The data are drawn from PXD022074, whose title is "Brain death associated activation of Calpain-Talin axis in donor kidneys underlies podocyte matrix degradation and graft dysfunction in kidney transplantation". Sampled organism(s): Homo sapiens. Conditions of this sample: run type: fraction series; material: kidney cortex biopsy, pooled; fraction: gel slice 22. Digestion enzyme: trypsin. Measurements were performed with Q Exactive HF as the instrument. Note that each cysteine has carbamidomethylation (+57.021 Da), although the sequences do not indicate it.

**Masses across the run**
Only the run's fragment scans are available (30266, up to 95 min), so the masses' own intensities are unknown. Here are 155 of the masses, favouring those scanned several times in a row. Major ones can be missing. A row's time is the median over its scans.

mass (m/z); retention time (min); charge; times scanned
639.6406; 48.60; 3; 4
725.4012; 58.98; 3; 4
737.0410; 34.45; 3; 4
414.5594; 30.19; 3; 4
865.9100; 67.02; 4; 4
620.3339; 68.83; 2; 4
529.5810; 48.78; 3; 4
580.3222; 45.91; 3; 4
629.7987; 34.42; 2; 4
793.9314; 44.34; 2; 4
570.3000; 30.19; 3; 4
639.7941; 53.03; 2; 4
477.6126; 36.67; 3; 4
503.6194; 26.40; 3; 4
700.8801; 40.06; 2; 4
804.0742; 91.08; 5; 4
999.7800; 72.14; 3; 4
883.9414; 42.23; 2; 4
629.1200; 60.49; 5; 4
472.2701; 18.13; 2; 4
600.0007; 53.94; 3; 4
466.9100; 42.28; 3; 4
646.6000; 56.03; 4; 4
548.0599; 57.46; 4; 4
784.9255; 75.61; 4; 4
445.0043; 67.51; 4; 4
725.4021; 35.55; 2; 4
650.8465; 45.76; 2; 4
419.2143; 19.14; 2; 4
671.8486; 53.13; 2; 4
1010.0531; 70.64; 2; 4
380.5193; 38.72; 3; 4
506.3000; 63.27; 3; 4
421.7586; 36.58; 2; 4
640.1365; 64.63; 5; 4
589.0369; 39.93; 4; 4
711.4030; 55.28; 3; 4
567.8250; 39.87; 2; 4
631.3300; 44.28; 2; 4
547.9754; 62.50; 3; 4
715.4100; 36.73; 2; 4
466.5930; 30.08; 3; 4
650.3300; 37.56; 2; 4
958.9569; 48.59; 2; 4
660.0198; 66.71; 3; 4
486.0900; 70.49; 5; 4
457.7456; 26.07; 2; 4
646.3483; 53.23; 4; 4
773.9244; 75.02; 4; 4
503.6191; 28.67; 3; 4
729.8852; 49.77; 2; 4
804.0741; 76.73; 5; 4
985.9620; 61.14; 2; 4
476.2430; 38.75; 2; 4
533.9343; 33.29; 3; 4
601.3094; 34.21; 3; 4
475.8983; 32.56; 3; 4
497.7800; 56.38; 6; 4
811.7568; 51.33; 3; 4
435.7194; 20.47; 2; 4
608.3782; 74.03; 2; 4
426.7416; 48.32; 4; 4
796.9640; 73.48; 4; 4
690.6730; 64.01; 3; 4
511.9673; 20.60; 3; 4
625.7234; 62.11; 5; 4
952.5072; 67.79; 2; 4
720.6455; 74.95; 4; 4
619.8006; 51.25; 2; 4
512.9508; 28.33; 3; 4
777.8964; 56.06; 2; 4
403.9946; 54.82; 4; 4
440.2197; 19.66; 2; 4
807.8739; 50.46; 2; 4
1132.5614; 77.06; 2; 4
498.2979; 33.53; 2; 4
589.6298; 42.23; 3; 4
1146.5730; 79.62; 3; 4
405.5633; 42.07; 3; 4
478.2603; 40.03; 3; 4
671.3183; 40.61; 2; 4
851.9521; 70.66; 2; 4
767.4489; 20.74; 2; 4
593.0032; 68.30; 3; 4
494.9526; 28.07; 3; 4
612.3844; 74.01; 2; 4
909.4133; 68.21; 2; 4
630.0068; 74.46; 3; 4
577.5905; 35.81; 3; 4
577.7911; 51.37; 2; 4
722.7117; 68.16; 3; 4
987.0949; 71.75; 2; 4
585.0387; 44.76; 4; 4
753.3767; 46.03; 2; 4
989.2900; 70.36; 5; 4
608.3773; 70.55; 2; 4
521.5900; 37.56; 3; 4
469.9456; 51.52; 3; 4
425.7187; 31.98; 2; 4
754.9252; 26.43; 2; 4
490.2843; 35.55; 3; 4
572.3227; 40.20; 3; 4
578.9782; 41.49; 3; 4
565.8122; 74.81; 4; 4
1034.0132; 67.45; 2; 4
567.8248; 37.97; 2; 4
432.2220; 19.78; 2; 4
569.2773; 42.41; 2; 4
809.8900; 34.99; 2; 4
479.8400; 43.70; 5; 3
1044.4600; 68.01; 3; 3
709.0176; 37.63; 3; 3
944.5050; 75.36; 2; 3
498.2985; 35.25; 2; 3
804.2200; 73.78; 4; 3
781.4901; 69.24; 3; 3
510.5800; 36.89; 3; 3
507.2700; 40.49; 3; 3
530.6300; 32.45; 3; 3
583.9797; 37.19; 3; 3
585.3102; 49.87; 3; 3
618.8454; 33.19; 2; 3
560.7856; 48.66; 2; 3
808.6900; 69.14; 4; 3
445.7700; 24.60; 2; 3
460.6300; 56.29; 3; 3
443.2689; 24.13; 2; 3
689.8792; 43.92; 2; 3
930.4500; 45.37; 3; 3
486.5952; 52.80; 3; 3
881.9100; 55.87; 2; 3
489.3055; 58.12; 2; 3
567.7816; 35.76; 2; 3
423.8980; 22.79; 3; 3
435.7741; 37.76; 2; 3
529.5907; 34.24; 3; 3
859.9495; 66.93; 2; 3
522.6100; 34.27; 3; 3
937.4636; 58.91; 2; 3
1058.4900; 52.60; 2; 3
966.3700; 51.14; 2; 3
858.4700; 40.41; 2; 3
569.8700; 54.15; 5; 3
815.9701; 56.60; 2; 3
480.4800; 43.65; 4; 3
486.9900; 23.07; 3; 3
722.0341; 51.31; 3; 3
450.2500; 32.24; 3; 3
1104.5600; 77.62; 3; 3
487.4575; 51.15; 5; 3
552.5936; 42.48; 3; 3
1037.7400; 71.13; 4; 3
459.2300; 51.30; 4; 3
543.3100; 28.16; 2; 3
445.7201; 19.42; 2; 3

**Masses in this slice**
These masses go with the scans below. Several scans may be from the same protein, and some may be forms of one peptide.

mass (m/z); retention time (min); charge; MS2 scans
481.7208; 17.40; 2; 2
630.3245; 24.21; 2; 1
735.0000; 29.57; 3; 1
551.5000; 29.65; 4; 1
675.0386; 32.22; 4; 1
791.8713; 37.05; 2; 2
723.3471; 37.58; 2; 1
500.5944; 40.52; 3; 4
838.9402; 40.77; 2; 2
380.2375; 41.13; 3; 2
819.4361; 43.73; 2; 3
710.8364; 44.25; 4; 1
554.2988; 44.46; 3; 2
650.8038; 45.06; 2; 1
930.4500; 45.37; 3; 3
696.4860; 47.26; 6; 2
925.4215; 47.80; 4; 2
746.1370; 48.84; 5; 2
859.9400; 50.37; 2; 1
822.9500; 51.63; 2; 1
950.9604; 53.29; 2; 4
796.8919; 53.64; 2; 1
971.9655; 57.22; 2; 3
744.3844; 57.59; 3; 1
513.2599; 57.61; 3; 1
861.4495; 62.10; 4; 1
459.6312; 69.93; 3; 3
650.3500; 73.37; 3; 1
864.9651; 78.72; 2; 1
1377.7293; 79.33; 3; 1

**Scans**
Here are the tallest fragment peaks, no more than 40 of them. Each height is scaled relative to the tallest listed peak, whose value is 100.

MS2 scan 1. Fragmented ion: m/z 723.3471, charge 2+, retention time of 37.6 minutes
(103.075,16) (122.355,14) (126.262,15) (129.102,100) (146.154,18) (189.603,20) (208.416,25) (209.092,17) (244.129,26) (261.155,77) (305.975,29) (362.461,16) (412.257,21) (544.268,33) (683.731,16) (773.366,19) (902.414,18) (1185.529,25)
Possible peptides:
1. KNTATQET[+27.9949]GPENK (15%)
2. KNT[+27.9949]ATQETGPENK (10%)
3. KNTAT[+27.9949]QETGPENK (10%)
The peaks do not settle the modification site.
Peak identities (best match): 129.10 -> y1-H2O, 244.13 -> y2-NH3, 261.16 -> y2, 544.27 -> y5, 773.37 -> b7, 902.41 -> b8, 1185.53 -> b11

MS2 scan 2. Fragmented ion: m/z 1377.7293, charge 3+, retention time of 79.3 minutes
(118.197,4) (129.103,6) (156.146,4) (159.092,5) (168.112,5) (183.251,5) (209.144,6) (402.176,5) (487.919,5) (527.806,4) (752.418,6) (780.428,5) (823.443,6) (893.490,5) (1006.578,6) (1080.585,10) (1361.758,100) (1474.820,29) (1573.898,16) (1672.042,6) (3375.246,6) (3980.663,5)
Possible peptides:
1. LNKPPETLITTIDSSSSWWTNWVIPAISAVAVALMYR (60%)
Peak identities: 159.09 -> imm. W, 402.18 -> int(WTN), 752.42 -> y6, 780.43 -> b7, 823.44 -> y7, 1006.58 -> b9, 1080.59 -> y10, 1361.76 -> y13, 1474.82 -> y14, 1573.90 -> y15

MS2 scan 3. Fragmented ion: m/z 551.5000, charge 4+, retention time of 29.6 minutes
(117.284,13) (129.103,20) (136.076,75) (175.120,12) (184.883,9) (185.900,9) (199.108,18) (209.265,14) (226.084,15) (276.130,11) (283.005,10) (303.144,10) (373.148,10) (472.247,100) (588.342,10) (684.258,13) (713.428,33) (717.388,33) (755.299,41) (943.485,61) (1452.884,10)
Possible peptides:
1. SSEHENAYENVPEEEGKVR (90%)
Peak identities: 136.08 -> imm. Y, 175.12 -> y1, 472.25 -> y8^2+, 588.34 -> y5, 684.26 -> b6, 717.39 -> y6, 755.30 -> b7, 943.49 -> y8

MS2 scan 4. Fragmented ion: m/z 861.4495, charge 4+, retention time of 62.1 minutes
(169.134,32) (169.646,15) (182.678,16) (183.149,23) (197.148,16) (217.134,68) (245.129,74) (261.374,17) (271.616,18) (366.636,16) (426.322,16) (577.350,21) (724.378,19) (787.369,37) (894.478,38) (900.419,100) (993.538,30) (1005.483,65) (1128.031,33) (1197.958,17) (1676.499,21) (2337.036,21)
Possible peptides:
1. AVVHGILM[+15.9949]GVPVPFPIPEPDGCKSGINCPIQK (60%)
Peak identities: 787.37 -> y14^2+, 894.48 -> b9, 900.42 -> y16^2+, 993.54 -> b10, 1005.48 -> y18^2+

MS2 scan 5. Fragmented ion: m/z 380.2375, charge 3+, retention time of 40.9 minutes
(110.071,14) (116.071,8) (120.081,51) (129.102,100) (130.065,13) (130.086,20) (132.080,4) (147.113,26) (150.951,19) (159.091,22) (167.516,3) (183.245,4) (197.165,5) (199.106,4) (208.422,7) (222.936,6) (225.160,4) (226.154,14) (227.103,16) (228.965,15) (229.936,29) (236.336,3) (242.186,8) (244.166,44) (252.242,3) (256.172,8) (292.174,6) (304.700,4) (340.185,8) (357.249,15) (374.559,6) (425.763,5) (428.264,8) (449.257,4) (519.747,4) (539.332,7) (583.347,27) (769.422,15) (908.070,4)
Possible peptides:
1. KLKWPELPK (99%)
Peak identities: 129.10 -> y1-H2O, 130.09 -> y1-NH3, 147.11 -> y1, 159.09 -> imm. W, 225.16 -> b2-NH3, 226.15 -> y2-H2O, 242.19 -> b2, 244.17 -> y2, 292.17 -> y5^2+, 340.19 -> int(PEL), 357.25 -> y3, 374.56 -> prec-NH3^3+, 428.26 -> int(LKW), 449.26 -> y7^2+, 539.33 -> b4-NH3, 583.35 -> y5, 769.42 -> y6

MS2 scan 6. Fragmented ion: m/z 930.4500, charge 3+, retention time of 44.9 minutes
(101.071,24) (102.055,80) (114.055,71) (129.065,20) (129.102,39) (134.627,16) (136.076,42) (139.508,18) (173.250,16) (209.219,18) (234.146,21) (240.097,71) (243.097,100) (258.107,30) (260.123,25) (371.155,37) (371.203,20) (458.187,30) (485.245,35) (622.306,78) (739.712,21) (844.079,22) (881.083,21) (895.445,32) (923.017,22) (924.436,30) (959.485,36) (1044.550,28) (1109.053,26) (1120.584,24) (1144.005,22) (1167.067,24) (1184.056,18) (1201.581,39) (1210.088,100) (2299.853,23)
Possible peptides:
1. [+42.0106]-AEQSDEAVKYYTLEEIQKHNHSK (99%)
Peak identities: 101.07 -> imm. Q, 102.06 -> imm. E, 114.06 -> b1, 129.10 -> y1-H2O, 136.08 -> imm. Y, 234.15 -> y2, 240.10 -> int(EQ-H2O), 243.10 -> b2, 258.11 -> int(EQ), 371.16 -> b3, 371.20 -> y3, 458.19 -> b4, 485.25 -> y4, 622.31 -> y5, 895.45 -> y14^2+, 924.44 -> prec-H2O^3+, 959.49 -> y15^2+, 1044.55 -> y17^2+, 1109.05 -> y18^2+, 1120.58 -> y9, 1210.09 -> b20^2+

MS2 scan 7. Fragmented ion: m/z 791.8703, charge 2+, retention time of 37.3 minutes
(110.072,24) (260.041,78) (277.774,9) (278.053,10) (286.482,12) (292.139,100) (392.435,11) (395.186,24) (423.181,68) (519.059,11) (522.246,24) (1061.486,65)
Possible peptides:
1. [+26.0157]-AGHMVPSDQGDMALK (35%)
Peak identities: 110.07 -> imm. H, 292.14 -> b3, 395.19 -> a4, 423.18 -> b4, 522.25 -> b5, 1061.49 -> y10

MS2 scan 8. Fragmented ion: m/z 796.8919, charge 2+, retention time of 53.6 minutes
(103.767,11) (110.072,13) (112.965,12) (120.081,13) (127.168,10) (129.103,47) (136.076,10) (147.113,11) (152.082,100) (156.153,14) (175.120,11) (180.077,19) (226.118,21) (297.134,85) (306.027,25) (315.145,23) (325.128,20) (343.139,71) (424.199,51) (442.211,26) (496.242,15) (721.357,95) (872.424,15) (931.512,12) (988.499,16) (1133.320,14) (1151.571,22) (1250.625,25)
Possible peptides:
1. [+42.0106]-HYVYGPLPQSFDK (75%)
Peak identities: 110.07 -> imm. H, 120.08 -> imm. F, 129.10 -> y1-H2O, 136.08 -> imm. Y, 147.11 -> y1, 152.08 -> a1, 180.08 -> b1, 226.12 -> int(PQ), 315.15 -> a2, 325.13 -> b2-H2O, 343.14 -> b2, 424.20 -> b3-H2O, 442.21 -> b3, 496.24 -> y4, 721.36 -> y6, 872.42 -> b7, 988.50 -> y9, 1151.57 -> y10, 1250.63 -> y11

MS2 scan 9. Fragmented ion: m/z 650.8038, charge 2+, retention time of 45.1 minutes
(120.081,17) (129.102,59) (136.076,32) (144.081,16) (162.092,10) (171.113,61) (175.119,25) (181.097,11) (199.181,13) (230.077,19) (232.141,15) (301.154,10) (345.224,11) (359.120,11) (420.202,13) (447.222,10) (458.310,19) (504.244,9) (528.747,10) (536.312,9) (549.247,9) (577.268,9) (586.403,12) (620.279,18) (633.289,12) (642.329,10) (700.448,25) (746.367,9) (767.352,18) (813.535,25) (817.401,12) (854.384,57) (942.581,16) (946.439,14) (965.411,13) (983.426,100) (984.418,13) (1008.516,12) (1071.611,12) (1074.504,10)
Possible peptides:
1. [+42.0106]-FKESFAEMNR (50%)
2. FK[+42.0106]ESFAEMNR (40%)
The peaks do not settle the modification site.
Peak identities (best match): 120.08 -> imm. F, 162.09 -> a1, 175.12 -> y1, 301.15 -> b2-NH3, 420.20 -> y3, 447.22 -> b3, 549.25 -> y4, 620.28 -> y5, 767.35 -> y6, 854.38 -> y7, 965.41 -> y8-H2O, 983.43 -> y8

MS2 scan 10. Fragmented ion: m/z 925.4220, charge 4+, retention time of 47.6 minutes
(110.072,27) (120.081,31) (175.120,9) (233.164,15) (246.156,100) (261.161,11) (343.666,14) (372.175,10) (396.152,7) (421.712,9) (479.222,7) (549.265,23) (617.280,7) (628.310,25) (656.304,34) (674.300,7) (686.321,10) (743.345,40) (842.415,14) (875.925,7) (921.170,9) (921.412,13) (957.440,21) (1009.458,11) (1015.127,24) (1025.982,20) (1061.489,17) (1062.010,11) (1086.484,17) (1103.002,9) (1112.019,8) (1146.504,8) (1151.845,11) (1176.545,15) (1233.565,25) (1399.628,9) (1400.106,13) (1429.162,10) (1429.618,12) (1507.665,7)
Possible peptides:
1. FLEEHPGGEEVLREQAGGDATENFEDVGHSTDAR (90%)
Peak identities: 110.07 -> imm. H, 120.08 -> imm. F, 175.12 -> y1, 233.16 -> a2, 246.16 -> y2, 261.16 -> b2, 343.67 -> y6^2+, 372.18 -> y7^2+, 396.15 -> int(EEH), 421.71 -> y8^2+, 479.22 -> y9^2+, 549.27 -> y5, 617.28 -> y11^2+, 628.31 -> a5, 656.30 -> b5, 674.30 -> y12^2+, 686.32 -> y6, 743.35 -> y7, 842.42 -> y8, 875.93 -> b15^2+, 921.17 -> prec-NH3^4+, 957.44 -> y9, 1015.13 -> y29^3+, 1025.98 -> b19^2+, 1061.49 -> b20^2+, 1086.48 -> y10, 1112.02 -> b21^2+, 1151.85 -> b32^3+, 1176.55 -> b22^2+, 1233.57 -> y11

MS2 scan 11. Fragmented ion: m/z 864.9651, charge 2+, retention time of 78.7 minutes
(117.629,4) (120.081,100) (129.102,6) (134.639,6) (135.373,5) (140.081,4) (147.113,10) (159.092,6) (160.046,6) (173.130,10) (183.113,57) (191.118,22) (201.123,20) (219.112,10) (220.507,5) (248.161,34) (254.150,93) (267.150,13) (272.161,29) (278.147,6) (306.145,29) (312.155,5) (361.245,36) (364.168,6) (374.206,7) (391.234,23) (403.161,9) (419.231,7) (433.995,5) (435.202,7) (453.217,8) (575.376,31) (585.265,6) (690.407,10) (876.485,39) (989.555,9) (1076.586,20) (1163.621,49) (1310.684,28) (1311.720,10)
Possible peptides:
1. ISAFFSSIWDTILTK (99%)
Peak identities: 120.08 -> imm. F, 129.10 -> y1-H2O, 147.11 -> y1, 159.09 -> imm. W, 173.13 -> a2, 183.11 -> b2-H2O, 191.12 -> int(AF-CO), 201.12 -> b2, 219.11 -> int(AF), 248.16 -> y2, 254.15 -> b3-H2O, 272.16 -> b3, 306.15 -> int(SAF), 361.25 -> y3, 391.23 -> a4, 403.16 -> int(WDT), 419.23 -> b4, 453.22 -> int(SAFF), 575.38 -> y5, 690.41 -> y6, 876.49 -> y7, 989.56 -> y8, 1076.59 -> y9, 1163.62 -> y10, 1310.68 -> y11

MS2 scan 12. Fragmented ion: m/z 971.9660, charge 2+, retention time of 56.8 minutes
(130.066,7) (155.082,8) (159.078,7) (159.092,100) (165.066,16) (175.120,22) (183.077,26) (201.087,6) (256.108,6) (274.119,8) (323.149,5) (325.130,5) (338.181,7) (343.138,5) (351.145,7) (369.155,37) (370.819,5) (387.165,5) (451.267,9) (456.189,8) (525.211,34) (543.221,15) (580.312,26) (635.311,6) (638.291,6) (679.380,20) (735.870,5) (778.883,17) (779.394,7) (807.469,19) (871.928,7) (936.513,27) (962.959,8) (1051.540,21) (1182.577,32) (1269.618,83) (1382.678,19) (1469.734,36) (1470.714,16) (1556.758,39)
Possible peptides:
1. [+42.0106]-ASWSSLSMDEKVELYR (85%)
Peak identities: 159.09 -> imm. W, 175.12 -> y1, 183.08 -> b2-H2O, 201.09 -> b2, 256.11 -> int(SW-H2O), 274.12 -> int(SW), 338.18 -> y2, 369.16 -> b3-H2O, 387.17 -> b3, 451.27 -> y3, 456.19 -> b4-H2O, 543.22 -> b5-H2O, 580.31 -> y4, 635.31 -> y10^2+, 679.38 -> y5, 778.88 -> y13^2+, 807.47 -> y6, 871.93 -> y14^2+, 936.51 -> y7, 962.96 -> prec-H2O^2+, 1051.54 -> y8, 1182.58 -> y9, 1269.62 -> y10, 1382.68 -> y11, 1469.73 -> y12, 1556.76 -> y13

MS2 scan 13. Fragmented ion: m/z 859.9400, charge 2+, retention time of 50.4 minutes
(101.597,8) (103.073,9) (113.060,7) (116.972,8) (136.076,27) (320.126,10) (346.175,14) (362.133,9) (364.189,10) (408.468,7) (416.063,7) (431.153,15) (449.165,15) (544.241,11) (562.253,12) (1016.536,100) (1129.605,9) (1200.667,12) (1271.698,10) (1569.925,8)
Possible peptides:
1. GSMATAALPESGSSLALR (60%)
Peak identities: 1016.54 -> y10, 1129.61 -> y11, 1200.67 -> y12, 1271.70 -> y13

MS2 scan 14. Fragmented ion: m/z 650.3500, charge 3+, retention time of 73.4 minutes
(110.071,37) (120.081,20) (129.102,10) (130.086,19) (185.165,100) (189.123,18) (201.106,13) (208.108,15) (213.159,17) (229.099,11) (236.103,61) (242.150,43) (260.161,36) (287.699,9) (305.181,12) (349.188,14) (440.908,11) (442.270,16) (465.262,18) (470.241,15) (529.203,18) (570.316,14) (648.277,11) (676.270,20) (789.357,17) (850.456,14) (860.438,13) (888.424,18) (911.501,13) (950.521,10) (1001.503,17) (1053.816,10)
Possible peptides: unassigned

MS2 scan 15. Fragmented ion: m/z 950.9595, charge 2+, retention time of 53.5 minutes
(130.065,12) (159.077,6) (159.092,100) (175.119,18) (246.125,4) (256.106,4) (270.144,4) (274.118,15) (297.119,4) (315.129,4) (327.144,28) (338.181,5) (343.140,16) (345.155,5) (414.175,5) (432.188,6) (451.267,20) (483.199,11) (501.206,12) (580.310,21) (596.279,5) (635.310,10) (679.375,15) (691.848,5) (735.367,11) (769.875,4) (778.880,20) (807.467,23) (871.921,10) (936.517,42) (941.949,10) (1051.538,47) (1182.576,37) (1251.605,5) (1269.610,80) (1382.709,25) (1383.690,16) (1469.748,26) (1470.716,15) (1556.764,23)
Compared with scan 12, this peptide measures about 42.01 Da lighter. Recurring here: that scan's y9, y10, y10^2+, y11, y12, y13, y13^2+ and y14^2+. Shifted by that mass: scan 12's b2 to 159.08, b3 to 345.16.
Possible peptides:
1. ASWSSLSMDEKVELYR (99%)
Peak identities: 159.08 -> b2, 159.09 -> imm. W, 175.12 -> y1, 246.13 -> int(SW-CO), 256.11 -> int(SW-H2O), 274.12 -> int(SW), 327.14 -> b3-H2O, 338.18 -> y2, 345.16 -> b3, 414.18 -> b4-H2O, 432.19 -> b4, 451.27 -> y3, 501.21 -> b5-H2O, 580.31 -> y4, 635.31 -> y10^2+, 679.38 -> y5, 691.85 -> y11^2+, 735.37 -> y12^2+, 769.88 -> y13-H2O^2+, 778.88 -> y13^2+, 807.47 -> y6, 871.92 -> y14^2+, 936.52 -> y7, 941.95 -> prec-H2O^2+, 1051.54 -> y8, 1182.58 -> y9, 1251.61 -> y10-H2O, 1269.61 -> y10, 1382.71 -> y11, 1469.75 -> y12, 1556.76 -> y13

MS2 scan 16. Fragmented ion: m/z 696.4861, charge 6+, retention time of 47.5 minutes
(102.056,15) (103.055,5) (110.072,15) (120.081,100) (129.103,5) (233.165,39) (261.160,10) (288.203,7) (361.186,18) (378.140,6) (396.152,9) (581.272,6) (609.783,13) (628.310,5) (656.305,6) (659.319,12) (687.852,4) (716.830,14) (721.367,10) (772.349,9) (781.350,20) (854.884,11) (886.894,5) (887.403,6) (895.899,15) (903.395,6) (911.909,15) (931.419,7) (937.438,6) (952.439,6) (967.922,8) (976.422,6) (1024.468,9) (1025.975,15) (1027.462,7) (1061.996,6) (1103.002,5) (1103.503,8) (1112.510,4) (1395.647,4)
Relative to scan 10, this peptide measures about 475.21 Da heavier. Shared peaks include that scan's b2, b5 and b19^2+. Shifted by that mass, divided by the ion's charge: that scan's y2 to 721.37 (y6 here), y5 to 1024.47 (y9 here), y6^2+ to 581.27 (y10^2+ here), y7^2+ to 609.78 (y11^2+ here), y8^2+ to 659.32 (y12^2+ here).
Possible peptides:
1. FLEEHPGGEEVLREQAGGDATENFEDVGHSTDAREMSK (90%)
Peak identities: 102.06 -> imm. E, 110.07 -> imm. H, 120.08 -> imm. F, 129.10 -> y1-H2O, 233.17 -> a2, 261.16 -> b2, 361.19 -> y6^2+, 378.14 -> int(EEH-H2O), 396.15 -> int(EEH), 581.27 -> y10^2+, 609.78 -> y11^2+, 628.31 -> a5, 656.31 -> b5, 659.32 -> y12^2+, 716.83 -> y13^2+, 721.37 -> y6, 772.35 -> y14-H2O^2+, 781.35 -> y14^2+, 854.88 -> y15^2+, 903.40 -> y16-NH3^2+, 911.91 -> y16^2+, 937.44 -> y8, 967.92 -> y17-NH3^2+, 976.42 -> y17^2+, 1024.47 -> y9, 1025.98 -> b19^2+, 1103.00 -> b21-H2O^2+, 1103.50 -> b21-NH3^2+

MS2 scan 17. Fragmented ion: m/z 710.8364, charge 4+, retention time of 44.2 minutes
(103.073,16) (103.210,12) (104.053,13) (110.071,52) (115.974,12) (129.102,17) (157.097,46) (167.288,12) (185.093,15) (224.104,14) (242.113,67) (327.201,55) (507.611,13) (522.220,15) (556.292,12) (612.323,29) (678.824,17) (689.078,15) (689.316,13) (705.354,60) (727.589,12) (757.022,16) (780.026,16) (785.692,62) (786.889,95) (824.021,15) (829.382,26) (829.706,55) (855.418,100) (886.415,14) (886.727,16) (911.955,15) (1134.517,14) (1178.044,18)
Possible peptides:
1. SPGLMSEDSNLHYADIQVCSRPHAR (90%)
Peak identities: 104.05 -> imm. M, 110.07 -> imm. H, 157.10 -> a2, 185.09 -> b2, 224.10 -> b3-H2O, 242.11 -> b3, 612.32 -> y10^2+, 689.08 -> y24^4+, 705.35 -> y12^2+, 785.69 -> y20^3+, 786.89 -> y13^2+, 829.38 -> y21^3+, 855.42 -> y14^2+, 911.96 -> y15^2+, 1134.52 -> y19^2+, 1178.04 -> y20^2+

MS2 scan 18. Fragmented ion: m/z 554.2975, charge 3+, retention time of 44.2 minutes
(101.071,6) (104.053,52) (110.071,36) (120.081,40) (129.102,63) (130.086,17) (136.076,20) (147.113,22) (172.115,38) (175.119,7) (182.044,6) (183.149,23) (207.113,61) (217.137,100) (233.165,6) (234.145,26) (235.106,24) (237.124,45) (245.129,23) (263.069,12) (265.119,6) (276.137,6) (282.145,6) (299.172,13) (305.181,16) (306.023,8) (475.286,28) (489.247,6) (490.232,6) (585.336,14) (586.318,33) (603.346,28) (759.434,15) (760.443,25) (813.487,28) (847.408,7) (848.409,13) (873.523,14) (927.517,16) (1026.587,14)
Possible peptides:
1. MLDM[+15.9949]KVNPIQGLASK (95%)
Peak identities: 101.07 -> imm. Q, 104.05 -> imm. M, 129.10 -> y1-H2O, 130.09 -> y1-NH3, 147.11 -> y1, 217.14 -> a2, 234.15 -> y2, 245.13 -> b2, 263.07 -> int(DM[+15.9949]), 276.14 -> int(M[+15.9949]K), 299.17 -> int(IQG), 305.18 -> y3, 475.29 -> y5, 489.25 -> int(M[+15.9949]KVN), 490.23 -> int(DM[+15.9949]KV), 585.34 -> y6-H2O, 586.32 -> y6-NH3, 603.35 -> y6, 813.49 -> y8, 848.41 -> b7, 927.52 -> y9, 1026.59 -> y10

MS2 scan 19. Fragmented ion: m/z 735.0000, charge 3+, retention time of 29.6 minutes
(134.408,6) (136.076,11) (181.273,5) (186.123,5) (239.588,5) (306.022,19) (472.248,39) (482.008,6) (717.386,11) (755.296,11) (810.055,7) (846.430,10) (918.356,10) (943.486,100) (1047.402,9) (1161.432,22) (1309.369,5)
Same neutral mass as scan 3, in a different charge state and at about the same time. Shared peaks include that scan's b7, y6, y8 and y8^2+.
Possible peptides:
1. SSEHENAYENVPEEEGKVR (90%)
Peak identities: 136.08 -> imm. Y, 186.12 -> int(GK), 472.25 -> y8^2+, 717.39 -> y6, 755.30 -> b7, 846.43 -> y7, 918.36 -> b8, 943.49 -> y8, 1047.40 -> b9, 1161.43 -> b10

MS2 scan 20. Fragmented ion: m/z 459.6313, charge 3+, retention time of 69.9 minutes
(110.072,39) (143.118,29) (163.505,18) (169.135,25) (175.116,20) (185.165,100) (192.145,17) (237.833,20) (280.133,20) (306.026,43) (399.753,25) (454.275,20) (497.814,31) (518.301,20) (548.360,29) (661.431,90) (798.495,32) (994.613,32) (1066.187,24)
Possible peptides:
1. LVGLPVHLLFLR (90%)
Peak identities: 110.07 -> imm. H, 175.12 -> y1, 185.17 -> a2, 399.75 -> y6^2+, 497.81 -> y8^2+, 548.36 -> y4, 661.43 -> y5, 798.50 -> y6, 994.61 -> y8

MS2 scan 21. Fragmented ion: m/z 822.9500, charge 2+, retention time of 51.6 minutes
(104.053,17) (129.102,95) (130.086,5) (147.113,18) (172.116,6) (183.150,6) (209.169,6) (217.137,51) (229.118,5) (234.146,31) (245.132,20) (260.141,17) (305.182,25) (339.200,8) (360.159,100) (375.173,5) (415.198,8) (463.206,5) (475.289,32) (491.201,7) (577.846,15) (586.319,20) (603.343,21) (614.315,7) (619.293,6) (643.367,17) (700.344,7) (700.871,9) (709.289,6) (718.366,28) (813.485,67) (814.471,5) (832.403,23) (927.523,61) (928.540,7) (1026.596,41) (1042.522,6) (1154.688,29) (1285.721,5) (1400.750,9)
Against scan 18, this peptide measures about 15.99 Da lighter. Shared peaks include that scan's y1, y2, y3, y5, y6, y8, y9 and y10.
Possible peptides:
1. MLDMKVNPIQGLASK (90%)
Peak identities: 104.05 -> imm. M, 129.10 -> y1-H2O, 130.09 -> y1-NH3, 147.11 -> y1, 217.14 -> a2, 229.12 -> int(LD), 234.15 -> y2, 245.13 -> b2, 260.14 -> int(MK), 305.18 -> y3, 339.20 -> int(PIQ), 360.16 -> b3, 463.21 -> a4, 475.29 -> y5, 491.20 -> b4, 577.85 -> y11^2+, 586.32 -> y6-NH3, 603.34 -> y6, 614.32 -> b11^2+, 619.29 -> b5, 643.37 -> y12^2+, 700.34 -> b6-H2O, 700.87 -> y13^2+, 718.37 -> b6, 813.49 -> y8, 832.40 -> b7, 927.52 -> y9, 1026.60 -> y10, 1042.52 -> b9, 1154.69 -> y11, 1285.72 -> y12, 1400.75 -> y13

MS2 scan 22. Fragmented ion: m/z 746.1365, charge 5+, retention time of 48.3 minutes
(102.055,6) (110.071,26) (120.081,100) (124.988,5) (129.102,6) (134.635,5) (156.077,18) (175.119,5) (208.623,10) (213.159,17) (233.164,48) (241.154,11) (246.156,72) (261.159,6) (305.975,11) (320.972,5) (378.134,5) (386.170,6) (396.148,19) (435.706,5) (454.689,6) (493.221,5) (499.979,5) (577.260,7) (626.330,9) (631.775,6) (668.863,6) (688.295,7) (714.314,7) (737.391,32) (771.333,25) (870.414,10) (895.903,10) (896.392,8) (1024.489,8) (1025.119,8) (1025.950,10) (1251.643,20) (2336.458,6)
Possible peptides:
1. FLEEHPGGEEVLREQAGGDATENFEDVGHS[+27.9949]TDAR (25%)
2. FLEEHPGGEEVLREQAGGDATENFEDVGHST[+27.9949]DAR (10%)
The peaks do not settle the modification site.
Peak identities (best match): 102.06 -> imm. E, 110.07 -> imm. H, 120.08 -> imm. F, 175.12 -> y1, 213.16 -> int(VL), 233.16 -> a2, 246.16 -> y2, 261.16 -> b2, 386.17 -> y7^2+, 396.15 -> int(EEH), 435.71 -> y8^2+, 493.22 -> y9^2+, 577.26 -> y5, 688.30 -> y12^2+, 714.31 -> y6, 771.33 -> y7, 870.41 -> y8

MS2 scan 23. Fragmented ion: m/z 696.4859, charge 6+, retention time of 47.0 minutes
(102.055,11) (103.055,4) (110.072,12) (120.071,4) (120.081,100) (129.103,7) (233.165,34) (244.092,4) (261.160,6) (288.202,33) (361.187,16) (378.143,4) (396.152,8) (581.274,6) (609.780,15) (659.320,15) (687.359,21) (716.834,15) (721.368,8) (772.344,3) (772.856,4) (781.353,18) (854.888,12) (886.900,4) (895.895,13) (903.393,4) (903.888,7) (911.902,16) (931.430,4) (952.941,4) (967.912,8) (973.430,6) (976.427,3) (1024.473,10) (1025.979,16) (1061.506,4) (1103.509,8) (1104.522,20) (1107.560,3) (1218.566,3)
The same precursor as scan 16 and at about the same time. Recurring here: scan 16's y10^2+, y11^2+, y12^2+, y13^2+, y14^2+, y15^2+, y16^2+ and y17^2+.
Possible peptides:
1. FLEEHPGGEEVLREQAGGDATENFEDVGHSTDAREMSK (90%)
Peak identities: 102.06 -> imm. E, 110.07 -> imm. H, 120.08 -> imm. F, 129.10 -> y1-H2O, 233.17 -> a2, 244.09 -> int(EN), 261.16 -> b2, 361.19 -> y6^2+, 378.14 -> int(EEH-H2O), 396.15 -> int(EEH), 581.27 -> y10^2+, 609.78 -> y11^2+, 659.32 -> y12^2+, 716.83 -> y13^2+, 721.37 -> y6, 772.34 -> y14-H2O^2+, 781.35 -> y14^2+, 854.89 -> y15^2+, 903.39 -> y16-NH3^2+, 903.89 -> y16-NH3^2+ isotope, 911.90 -> y16^2+, 931.43 -> b17-NH3^2+, 967.91 -> y17-NH3^2+, 976.43 -> y17^2+, 1024.47 -> y9, 1025.98 -> b19^2+, 1061.51 -> b20^2+, 1103.51 -> b21-NH3^2+, 1218.57 -> y11

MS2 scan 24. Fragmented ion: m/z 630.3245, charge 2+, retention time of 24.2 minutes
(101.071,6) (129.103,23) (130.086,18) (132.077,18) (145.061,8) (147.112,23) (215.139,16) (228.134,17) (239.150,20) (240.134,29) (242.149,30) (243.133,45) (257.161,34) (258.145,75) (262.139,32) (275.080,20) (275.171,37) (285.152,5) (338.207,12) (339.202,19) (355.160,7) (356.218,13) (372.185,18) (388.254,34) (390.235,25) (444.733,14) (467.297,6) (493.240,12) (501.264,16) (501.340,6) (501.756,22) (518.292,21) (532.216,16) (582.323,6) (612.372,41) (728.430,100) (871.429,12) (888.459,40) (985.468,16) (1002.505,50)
Possible peptides:
1. SGINCPIQKDK (99%)
Peak identities: 101.07 -> imm. Q, 129.10 -> y1-H2O, 130.09 -> y1-NH3, 145.06 -> b2, 147.11 -> y1, 228.13 -> int(IN), 240.13 -> b3-H2O, 242.15 -> int(IQ), 257.16 -> int(QK), 258.15 -> b3, 262.14 -> y2, 275.08 -> int(NC), 339.20 -> int(PIQ), 355.16 -> b4-NH3, 372.19 -> b4, 390.24 -> y3, 444.73 -> y7^2+, 467.30 -> int(PIQK), 493.24 -> y8-NH3^2+, 501.26 -> y4-NH3, 501.76 -> y8^2+, 518.29 -> y4, 532.22 -> b5, 582.32 -> int(PIQKD), 728.43 -> y6, 871.43 -> y7-NH3, 888.46 -> y7, 985.47 -> y8-NH3, 1002.51 -> y8

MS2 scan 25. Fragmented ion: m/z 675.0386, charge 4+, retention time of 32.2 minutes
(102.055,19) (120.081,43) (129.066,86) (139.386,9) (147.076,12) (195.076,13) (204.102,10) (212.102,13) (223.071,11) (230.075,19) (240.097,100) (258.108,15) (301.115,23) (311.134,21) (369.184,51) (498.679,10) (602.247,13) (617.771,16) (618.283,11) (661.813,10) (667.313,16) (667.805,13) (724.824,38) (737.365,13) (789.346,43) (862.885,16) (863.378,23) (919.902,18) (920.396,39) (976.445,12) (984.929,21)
Possible peptides:
1. EQAGGDATENFEDVGHSTDAREM[+15.9949]SK (90%)
Peak identities: 102.06 -> a1, 120.08 -> imm. F, 129.07 -> int(AG), 230.08 -> int(GGD), 240.10 -> b2-H2O, 258.11 -> b2, 301.12 -> int(AGGD), 311.13 -> b3-H2O, 369.18 -> y6^2+, 667.31 -> y12^2+, 724.82 -> y13^2+, 737.37 -> y6, 789.35 -> y14^2+, 862.89 -> y15^2+, 919.90 -> y16^2+

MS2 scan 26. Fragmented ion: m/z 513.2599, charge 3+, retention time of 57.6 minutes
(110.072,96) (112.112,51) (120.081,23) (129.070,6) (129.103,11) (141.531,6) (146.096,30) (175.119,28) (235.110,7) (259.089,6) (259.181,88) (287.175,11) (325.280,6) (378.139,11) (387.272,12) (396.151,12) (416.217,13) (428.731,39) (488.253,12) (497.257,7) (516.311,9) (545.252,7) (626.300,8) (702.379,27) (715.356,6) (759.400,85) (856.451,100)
Possible peptides:
1. [+26.0157]-FLEEHPGGEEVLR (85%)
Peak identities: 110.07 -> imm. H, 120.08 -> imm. F, 146.10 -> a1, 175.12 -> y1, 259.18 -> a2, 287.18 -> b2, 378.14 -> int(EEH-H2O), 387.27 -> y3, 396.15 -> int(EEH), 416.22 -> b3, 428.73 -> y8^2+, 488.25 -> y9-H2O^2+, 497.26 -> y9^2+, 516.31 -> y4, 545.25 -> b4, 626.30 -> y11^2+, 702.38 -> y6, 759.40 -> y7, 856.45 -> y8

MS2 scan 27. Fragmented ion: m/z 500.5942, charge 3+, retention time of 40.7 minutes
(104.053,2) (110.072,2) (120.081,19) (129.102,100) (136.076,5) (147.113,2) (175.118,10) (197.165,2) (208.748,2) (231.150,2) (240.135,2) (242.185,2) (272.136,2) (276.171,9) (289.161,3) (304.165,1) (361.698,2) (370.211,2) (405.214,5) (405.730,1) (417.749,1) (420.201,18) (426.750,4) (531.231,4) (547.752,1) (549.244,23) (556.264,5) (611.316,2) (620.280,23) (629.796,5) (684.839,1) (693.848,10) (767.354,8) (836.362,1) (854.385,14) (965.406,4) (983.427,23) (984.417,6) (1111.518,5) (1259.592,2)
Possible peptides:
1. IKFKESFAEMNR (99%)
Peak identities: 104.05 -> imm. M, 120.08 -> imm. F, 175.12 -> y1, 242.19 -> b2, 272.14 -> y2-NH3, 276.17 -> int(KF), 289.16 -> y2, 405.21 -> int(FKE), 420.20 -> y3, 531.23 -> y4-H2O, 547.75 -> y9-NH3^2+, 549.24 -> y4, 556.26 -> y9^2+, 620.28 -> y5, 629.80 -> y10^2+, 684.84 -> y11-H2O^2+, 693.85 -> y11^2+, 767.35 -> y6, 836.36 -> y7-H2O, 854.39 -> y7, 965.41 -> y8-H2O, 983.43 -> y8, 1111.52 -> y9

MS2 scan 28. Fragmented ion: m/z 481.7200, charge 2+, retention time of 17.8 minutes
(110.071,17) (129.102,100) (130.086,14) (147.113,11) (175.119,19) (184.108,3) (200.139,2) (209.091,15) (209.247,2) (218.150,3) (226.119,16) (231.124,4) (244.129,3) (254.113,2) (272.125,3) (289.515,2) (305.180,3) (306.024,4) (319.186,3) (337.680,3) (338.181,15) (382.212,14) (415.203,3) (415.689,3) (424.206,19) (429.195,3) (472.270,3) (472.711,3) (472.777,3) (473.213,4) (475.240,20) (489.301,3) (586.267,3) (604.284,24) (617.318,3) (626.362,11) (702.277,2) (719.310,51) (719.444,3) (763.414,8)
Possible peptides:
1. DKDEHYR (99%)
Peak identities: 110.07 -> imm. H, 175.12 -> y1, 226.12 -> b2-H2O, 244.13 -> b2, 338.18 -> y2, 415.20 -> y6-H2O^2+, 415.69 -> y6-NH3^2+, 424.21 -> y6^2+, 472.71 -> prec-H2O^2+, 475.24 -> y3, 586.27 -> y4-H2O, 604.28 -> y4, 702.28 -> y5-NH3, 719.31 -> y5

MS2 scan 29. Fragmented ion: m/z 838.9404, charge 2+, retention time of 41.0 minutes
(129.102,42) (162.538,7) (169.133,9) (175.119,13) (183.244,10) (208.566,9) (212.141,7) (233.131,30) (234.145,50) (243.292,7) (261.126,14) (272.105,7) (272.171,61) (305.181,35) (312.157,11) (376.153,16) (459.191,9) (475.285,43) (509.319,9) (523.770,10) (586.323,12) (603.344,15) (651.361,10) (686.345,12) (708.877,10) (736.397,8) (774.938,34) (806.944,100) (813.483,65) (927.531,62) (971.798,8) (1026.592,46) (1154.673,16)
Compared with scan 18, the neutral mass is about 16.00 Da heavier. The peaks in common include scan 18's y2, y3, y5, y6, y8, y9 and y10. Shifted by that mass: scan 18's b2 to 261.13.
Possible peptides:
1. M[+15.9949]LDM[+15.9949]KVNPIQGLASK (99%)
Peak identities: 129.10 -> y1-H2O, 233.13 -> a2, 234.15 -> y2, 261.13 -> b2, 305.18 -> y3, 376.15 -> b3, 459.19 -> b4-CH4SO, 475.29 -> y5, 586.32 -> y6-NH3, 603.34 -> y6, 651.36 -> y12^2+, 708.88 -> y13^2+, 813.48 -> y8, 927.53 -> y9, 1026.59 -> y10, 1154.67 -> y11

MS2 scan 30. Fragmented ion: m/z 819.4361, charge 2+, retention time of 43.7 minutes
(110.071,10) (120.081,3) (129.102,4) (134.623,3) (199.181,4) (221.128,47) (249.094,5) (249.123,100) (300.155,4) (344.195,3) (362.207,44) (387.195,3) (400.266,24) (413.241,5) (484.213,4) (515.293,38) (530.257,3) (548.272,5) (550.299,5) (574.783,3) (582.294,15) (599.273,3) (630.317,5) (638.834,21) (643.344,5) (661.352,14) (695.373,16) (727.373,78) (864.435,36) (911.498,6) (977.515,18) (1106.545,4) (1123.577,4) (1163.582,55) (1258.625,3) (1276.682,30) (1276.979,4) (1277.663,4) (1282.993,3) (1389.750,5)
Possible peptides:
1. TFIIGELHPDDRPK (99%)
Peak identities: 110.07 -> imm. H, 120.08 -> imm. F, 129.10 -> y1-H2O, 221.13 -> a2, 249.12 -> b2, 300.16 -> int(IGE), 344.20 -> b3-H2O, 362.21 -> b3, 400.27 -> y3, 413.24 -> int(IIGE), 484.21 -> int(PDDR), 515.29 -> y4, 582.29 -> y10^2+, 630.32 -> y5, 638.83 -> y11^2+, 643.34 -> b6-H2O, 661.35 -> b6, 695.37 -> y12^2+, 727.37 -> y6, 864.44 -> y7, 911.50 -> b8, 977.52 -> y8, 1106.55 -> y9, 1123.58 -> b10, 1163.58 -> y10, 1389.75 -> y12

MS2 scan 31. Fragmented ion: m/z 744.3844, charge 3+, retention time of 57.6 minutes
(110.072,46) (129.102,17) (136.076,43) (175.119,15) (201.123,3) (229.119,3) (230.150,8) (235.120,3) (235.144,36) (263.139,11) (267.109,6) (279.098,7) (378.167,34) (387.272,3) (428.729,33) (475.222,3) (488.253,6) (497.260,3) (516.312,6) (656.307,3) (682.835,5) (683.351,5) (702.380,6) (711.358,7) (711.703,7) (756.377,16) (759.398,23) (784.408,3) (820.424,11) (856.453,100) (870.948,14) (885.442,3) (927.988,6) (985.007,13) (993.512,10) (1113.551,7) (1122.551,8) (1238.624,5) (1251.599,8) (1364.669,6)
Compared with scan 26, this peptide measures about 693.37 Da heavier. Recurring here: that scan's y1, y3, y4, y6, y7, y8, y8^2+ and y9^2+. Shifted by that mass: scan 26's b4 to 1238.62 (b10 here).
Possible peptides:
1. VYDLTKFLEEHPGGEEVLR (99%)
Peak identities: 110.07 -> imm. H, 136.08 -> imm. Y, 175.12 -> y1, 201.12 -> int(DL-CO), 229.12 -> int(DL), 230.15 -> int(TK), 235.12 -> int(HP), 235.14 -> a2, 263.14 -> b2, 267.11 -> int(EH), 279.10 -> int(YD), 378.17 -> b3, 387.27 -> y3, 428.73 -> y8^2+, 488.25 -> y9-H2O^2+, 497.26 -> y9^2+, 516.31 -> y4, 682.84 -> y12^2+, 702.38 -> y6, 711.36 -> y18^3+, 756.38 -> y13^2+, 759.40 -> y7, 820.42 -> y14^2+, 856.45 -> y8, 870.95 -> y15^2+, 985.01 -> y17^2+, 993.51 -> y9, 1122.55 -> y10, 1238.62 -> b10, 1251.60 -> y11, 1364.67 -> y12

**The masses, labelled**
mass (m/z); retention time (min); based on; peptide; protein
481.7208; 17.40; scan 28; DKDEHYR; C6orf136
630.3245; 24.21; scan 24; SGINCPIQKDK; NPC2
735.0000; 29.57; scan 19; SSEHENAYENVPEEEGKVR; PDZK1IP1
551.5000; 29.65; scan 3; SSEHENAYENVPEEEGKVR; PDZK1IP1
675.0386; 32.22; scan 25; EQAGGDATENFEDVGHSTDAREM[+15.9949]SK; CYB5A
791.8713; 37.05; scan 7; [+26.0157]-AGHMVPSDQGDMALK (only a guess); SCPEP1, if the peptide is right
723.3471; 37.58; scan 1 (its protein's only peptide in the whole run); KNTATQET[+27.9949]GPENK (only a guess); FRMPD4, if the peptide is right (rests on one peptide)
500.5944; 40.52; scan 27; IKFKESFAEMNR; COX4I1
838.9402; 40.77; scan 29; M[+15.9949]LDM[+15.9949]KVNPIQGLASK; COX4I1
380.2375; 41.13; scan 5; KLKWPELPK; SCPEP1
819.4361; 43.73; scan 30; TFIIGELHPDDRPK; CYB5A
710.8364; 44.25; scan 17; SPGLMSEDSNLHYADIQVCSRPHAR; C11orf52
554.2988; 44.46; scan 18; MLDM[+15.9949]KVNPIQGLASK; COX4I1
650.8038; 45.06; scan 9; [+42.0106]-FKESFAEMNR (site uncertain); COX4I1
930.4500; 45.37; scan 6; [+42.0106]-AEQSDEAVKYYTLEEIQKHNHSK; CYB5A
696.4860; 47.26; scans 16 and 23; FLEEHPGGEEVLREQAGGDATENFEDVGHSTDAREMSK; CYB5A
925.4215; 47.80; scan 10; FLEEHPGGEEVLREQAGGDATENFEDVGHSTDAR; CYB5A
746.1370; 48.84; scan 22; FLEEHPGGEEVLREQAGGDATENFEDVGHS[+27.9949]TDAR (only a guess); CYB5A, if the peptide is right
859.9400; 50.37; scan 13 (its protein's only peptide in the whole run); GSMATAALPESGSSLALR (uncertain); TMEM242, if the peptide is right (rests on one peptide)
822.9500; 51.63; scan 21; MLDMKVNPIQGLASK; COX4I1
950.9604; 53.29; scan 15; ASWSSLSMDEKVELYR; COX4I1
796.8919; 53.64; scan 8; [+42.0106]-HYVYGPLPQSFDK (uncertain); COX4I1, if the peptide is right
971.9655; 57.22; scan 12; [+42.0106]-ASWSSLSMDEKVELYR; COX4I1
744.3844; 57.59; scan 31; VYDLTKFLEEHPGGEEVLR; CYB5A
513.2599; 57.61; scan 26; [+26.0157]-FLEEHPGGEEVLR; CYB5A
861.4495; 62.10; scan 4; AVVHGILM[+15.9949]GVPVPFPIPEPDGCKSGINCPIQK (uncertain); NPC2, if the peptide is right
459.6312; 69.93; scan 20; LVGLPVHLLFLR; C6orf136
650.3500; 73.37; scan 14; unknown; -
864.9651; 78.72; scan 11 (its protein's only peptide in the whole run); ISAFFSSIWDTILTK; KIAA0040 (rests on one peptide)
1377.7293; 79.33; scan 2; LNKPPETLITTIDSSSSWWTNWVIPAISAVAVALMYR (uncertain); CYB5A, if the peptide is right

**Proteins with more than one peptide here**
- Scans 6, 10, 16, 23, 25, 26, 30 and 31: 7 peptides of Cytochrome b5 (CYB5A, P00167). These scans cover residues 2-24 and 34-91 of its 134 residues. Scans 2 and 22 may belong here too.
- Scans 9, 12, 15, 18, 21, 27 and 29: 4 peptides of Cytochrome c oxidase subunit 4 isoform 1, mitochondrial (COX4I1, P13073). These scans cover residues 68-95 and 145-159 of its 169 residues. Scan 8 may belong here too.
- Scans 20 and 28: 2 peptides of Uncharacterized protein C6orf136 (C6orf136, Q5SQH8). These scans cover residues 233-244 and 249-255 of its 315 residues.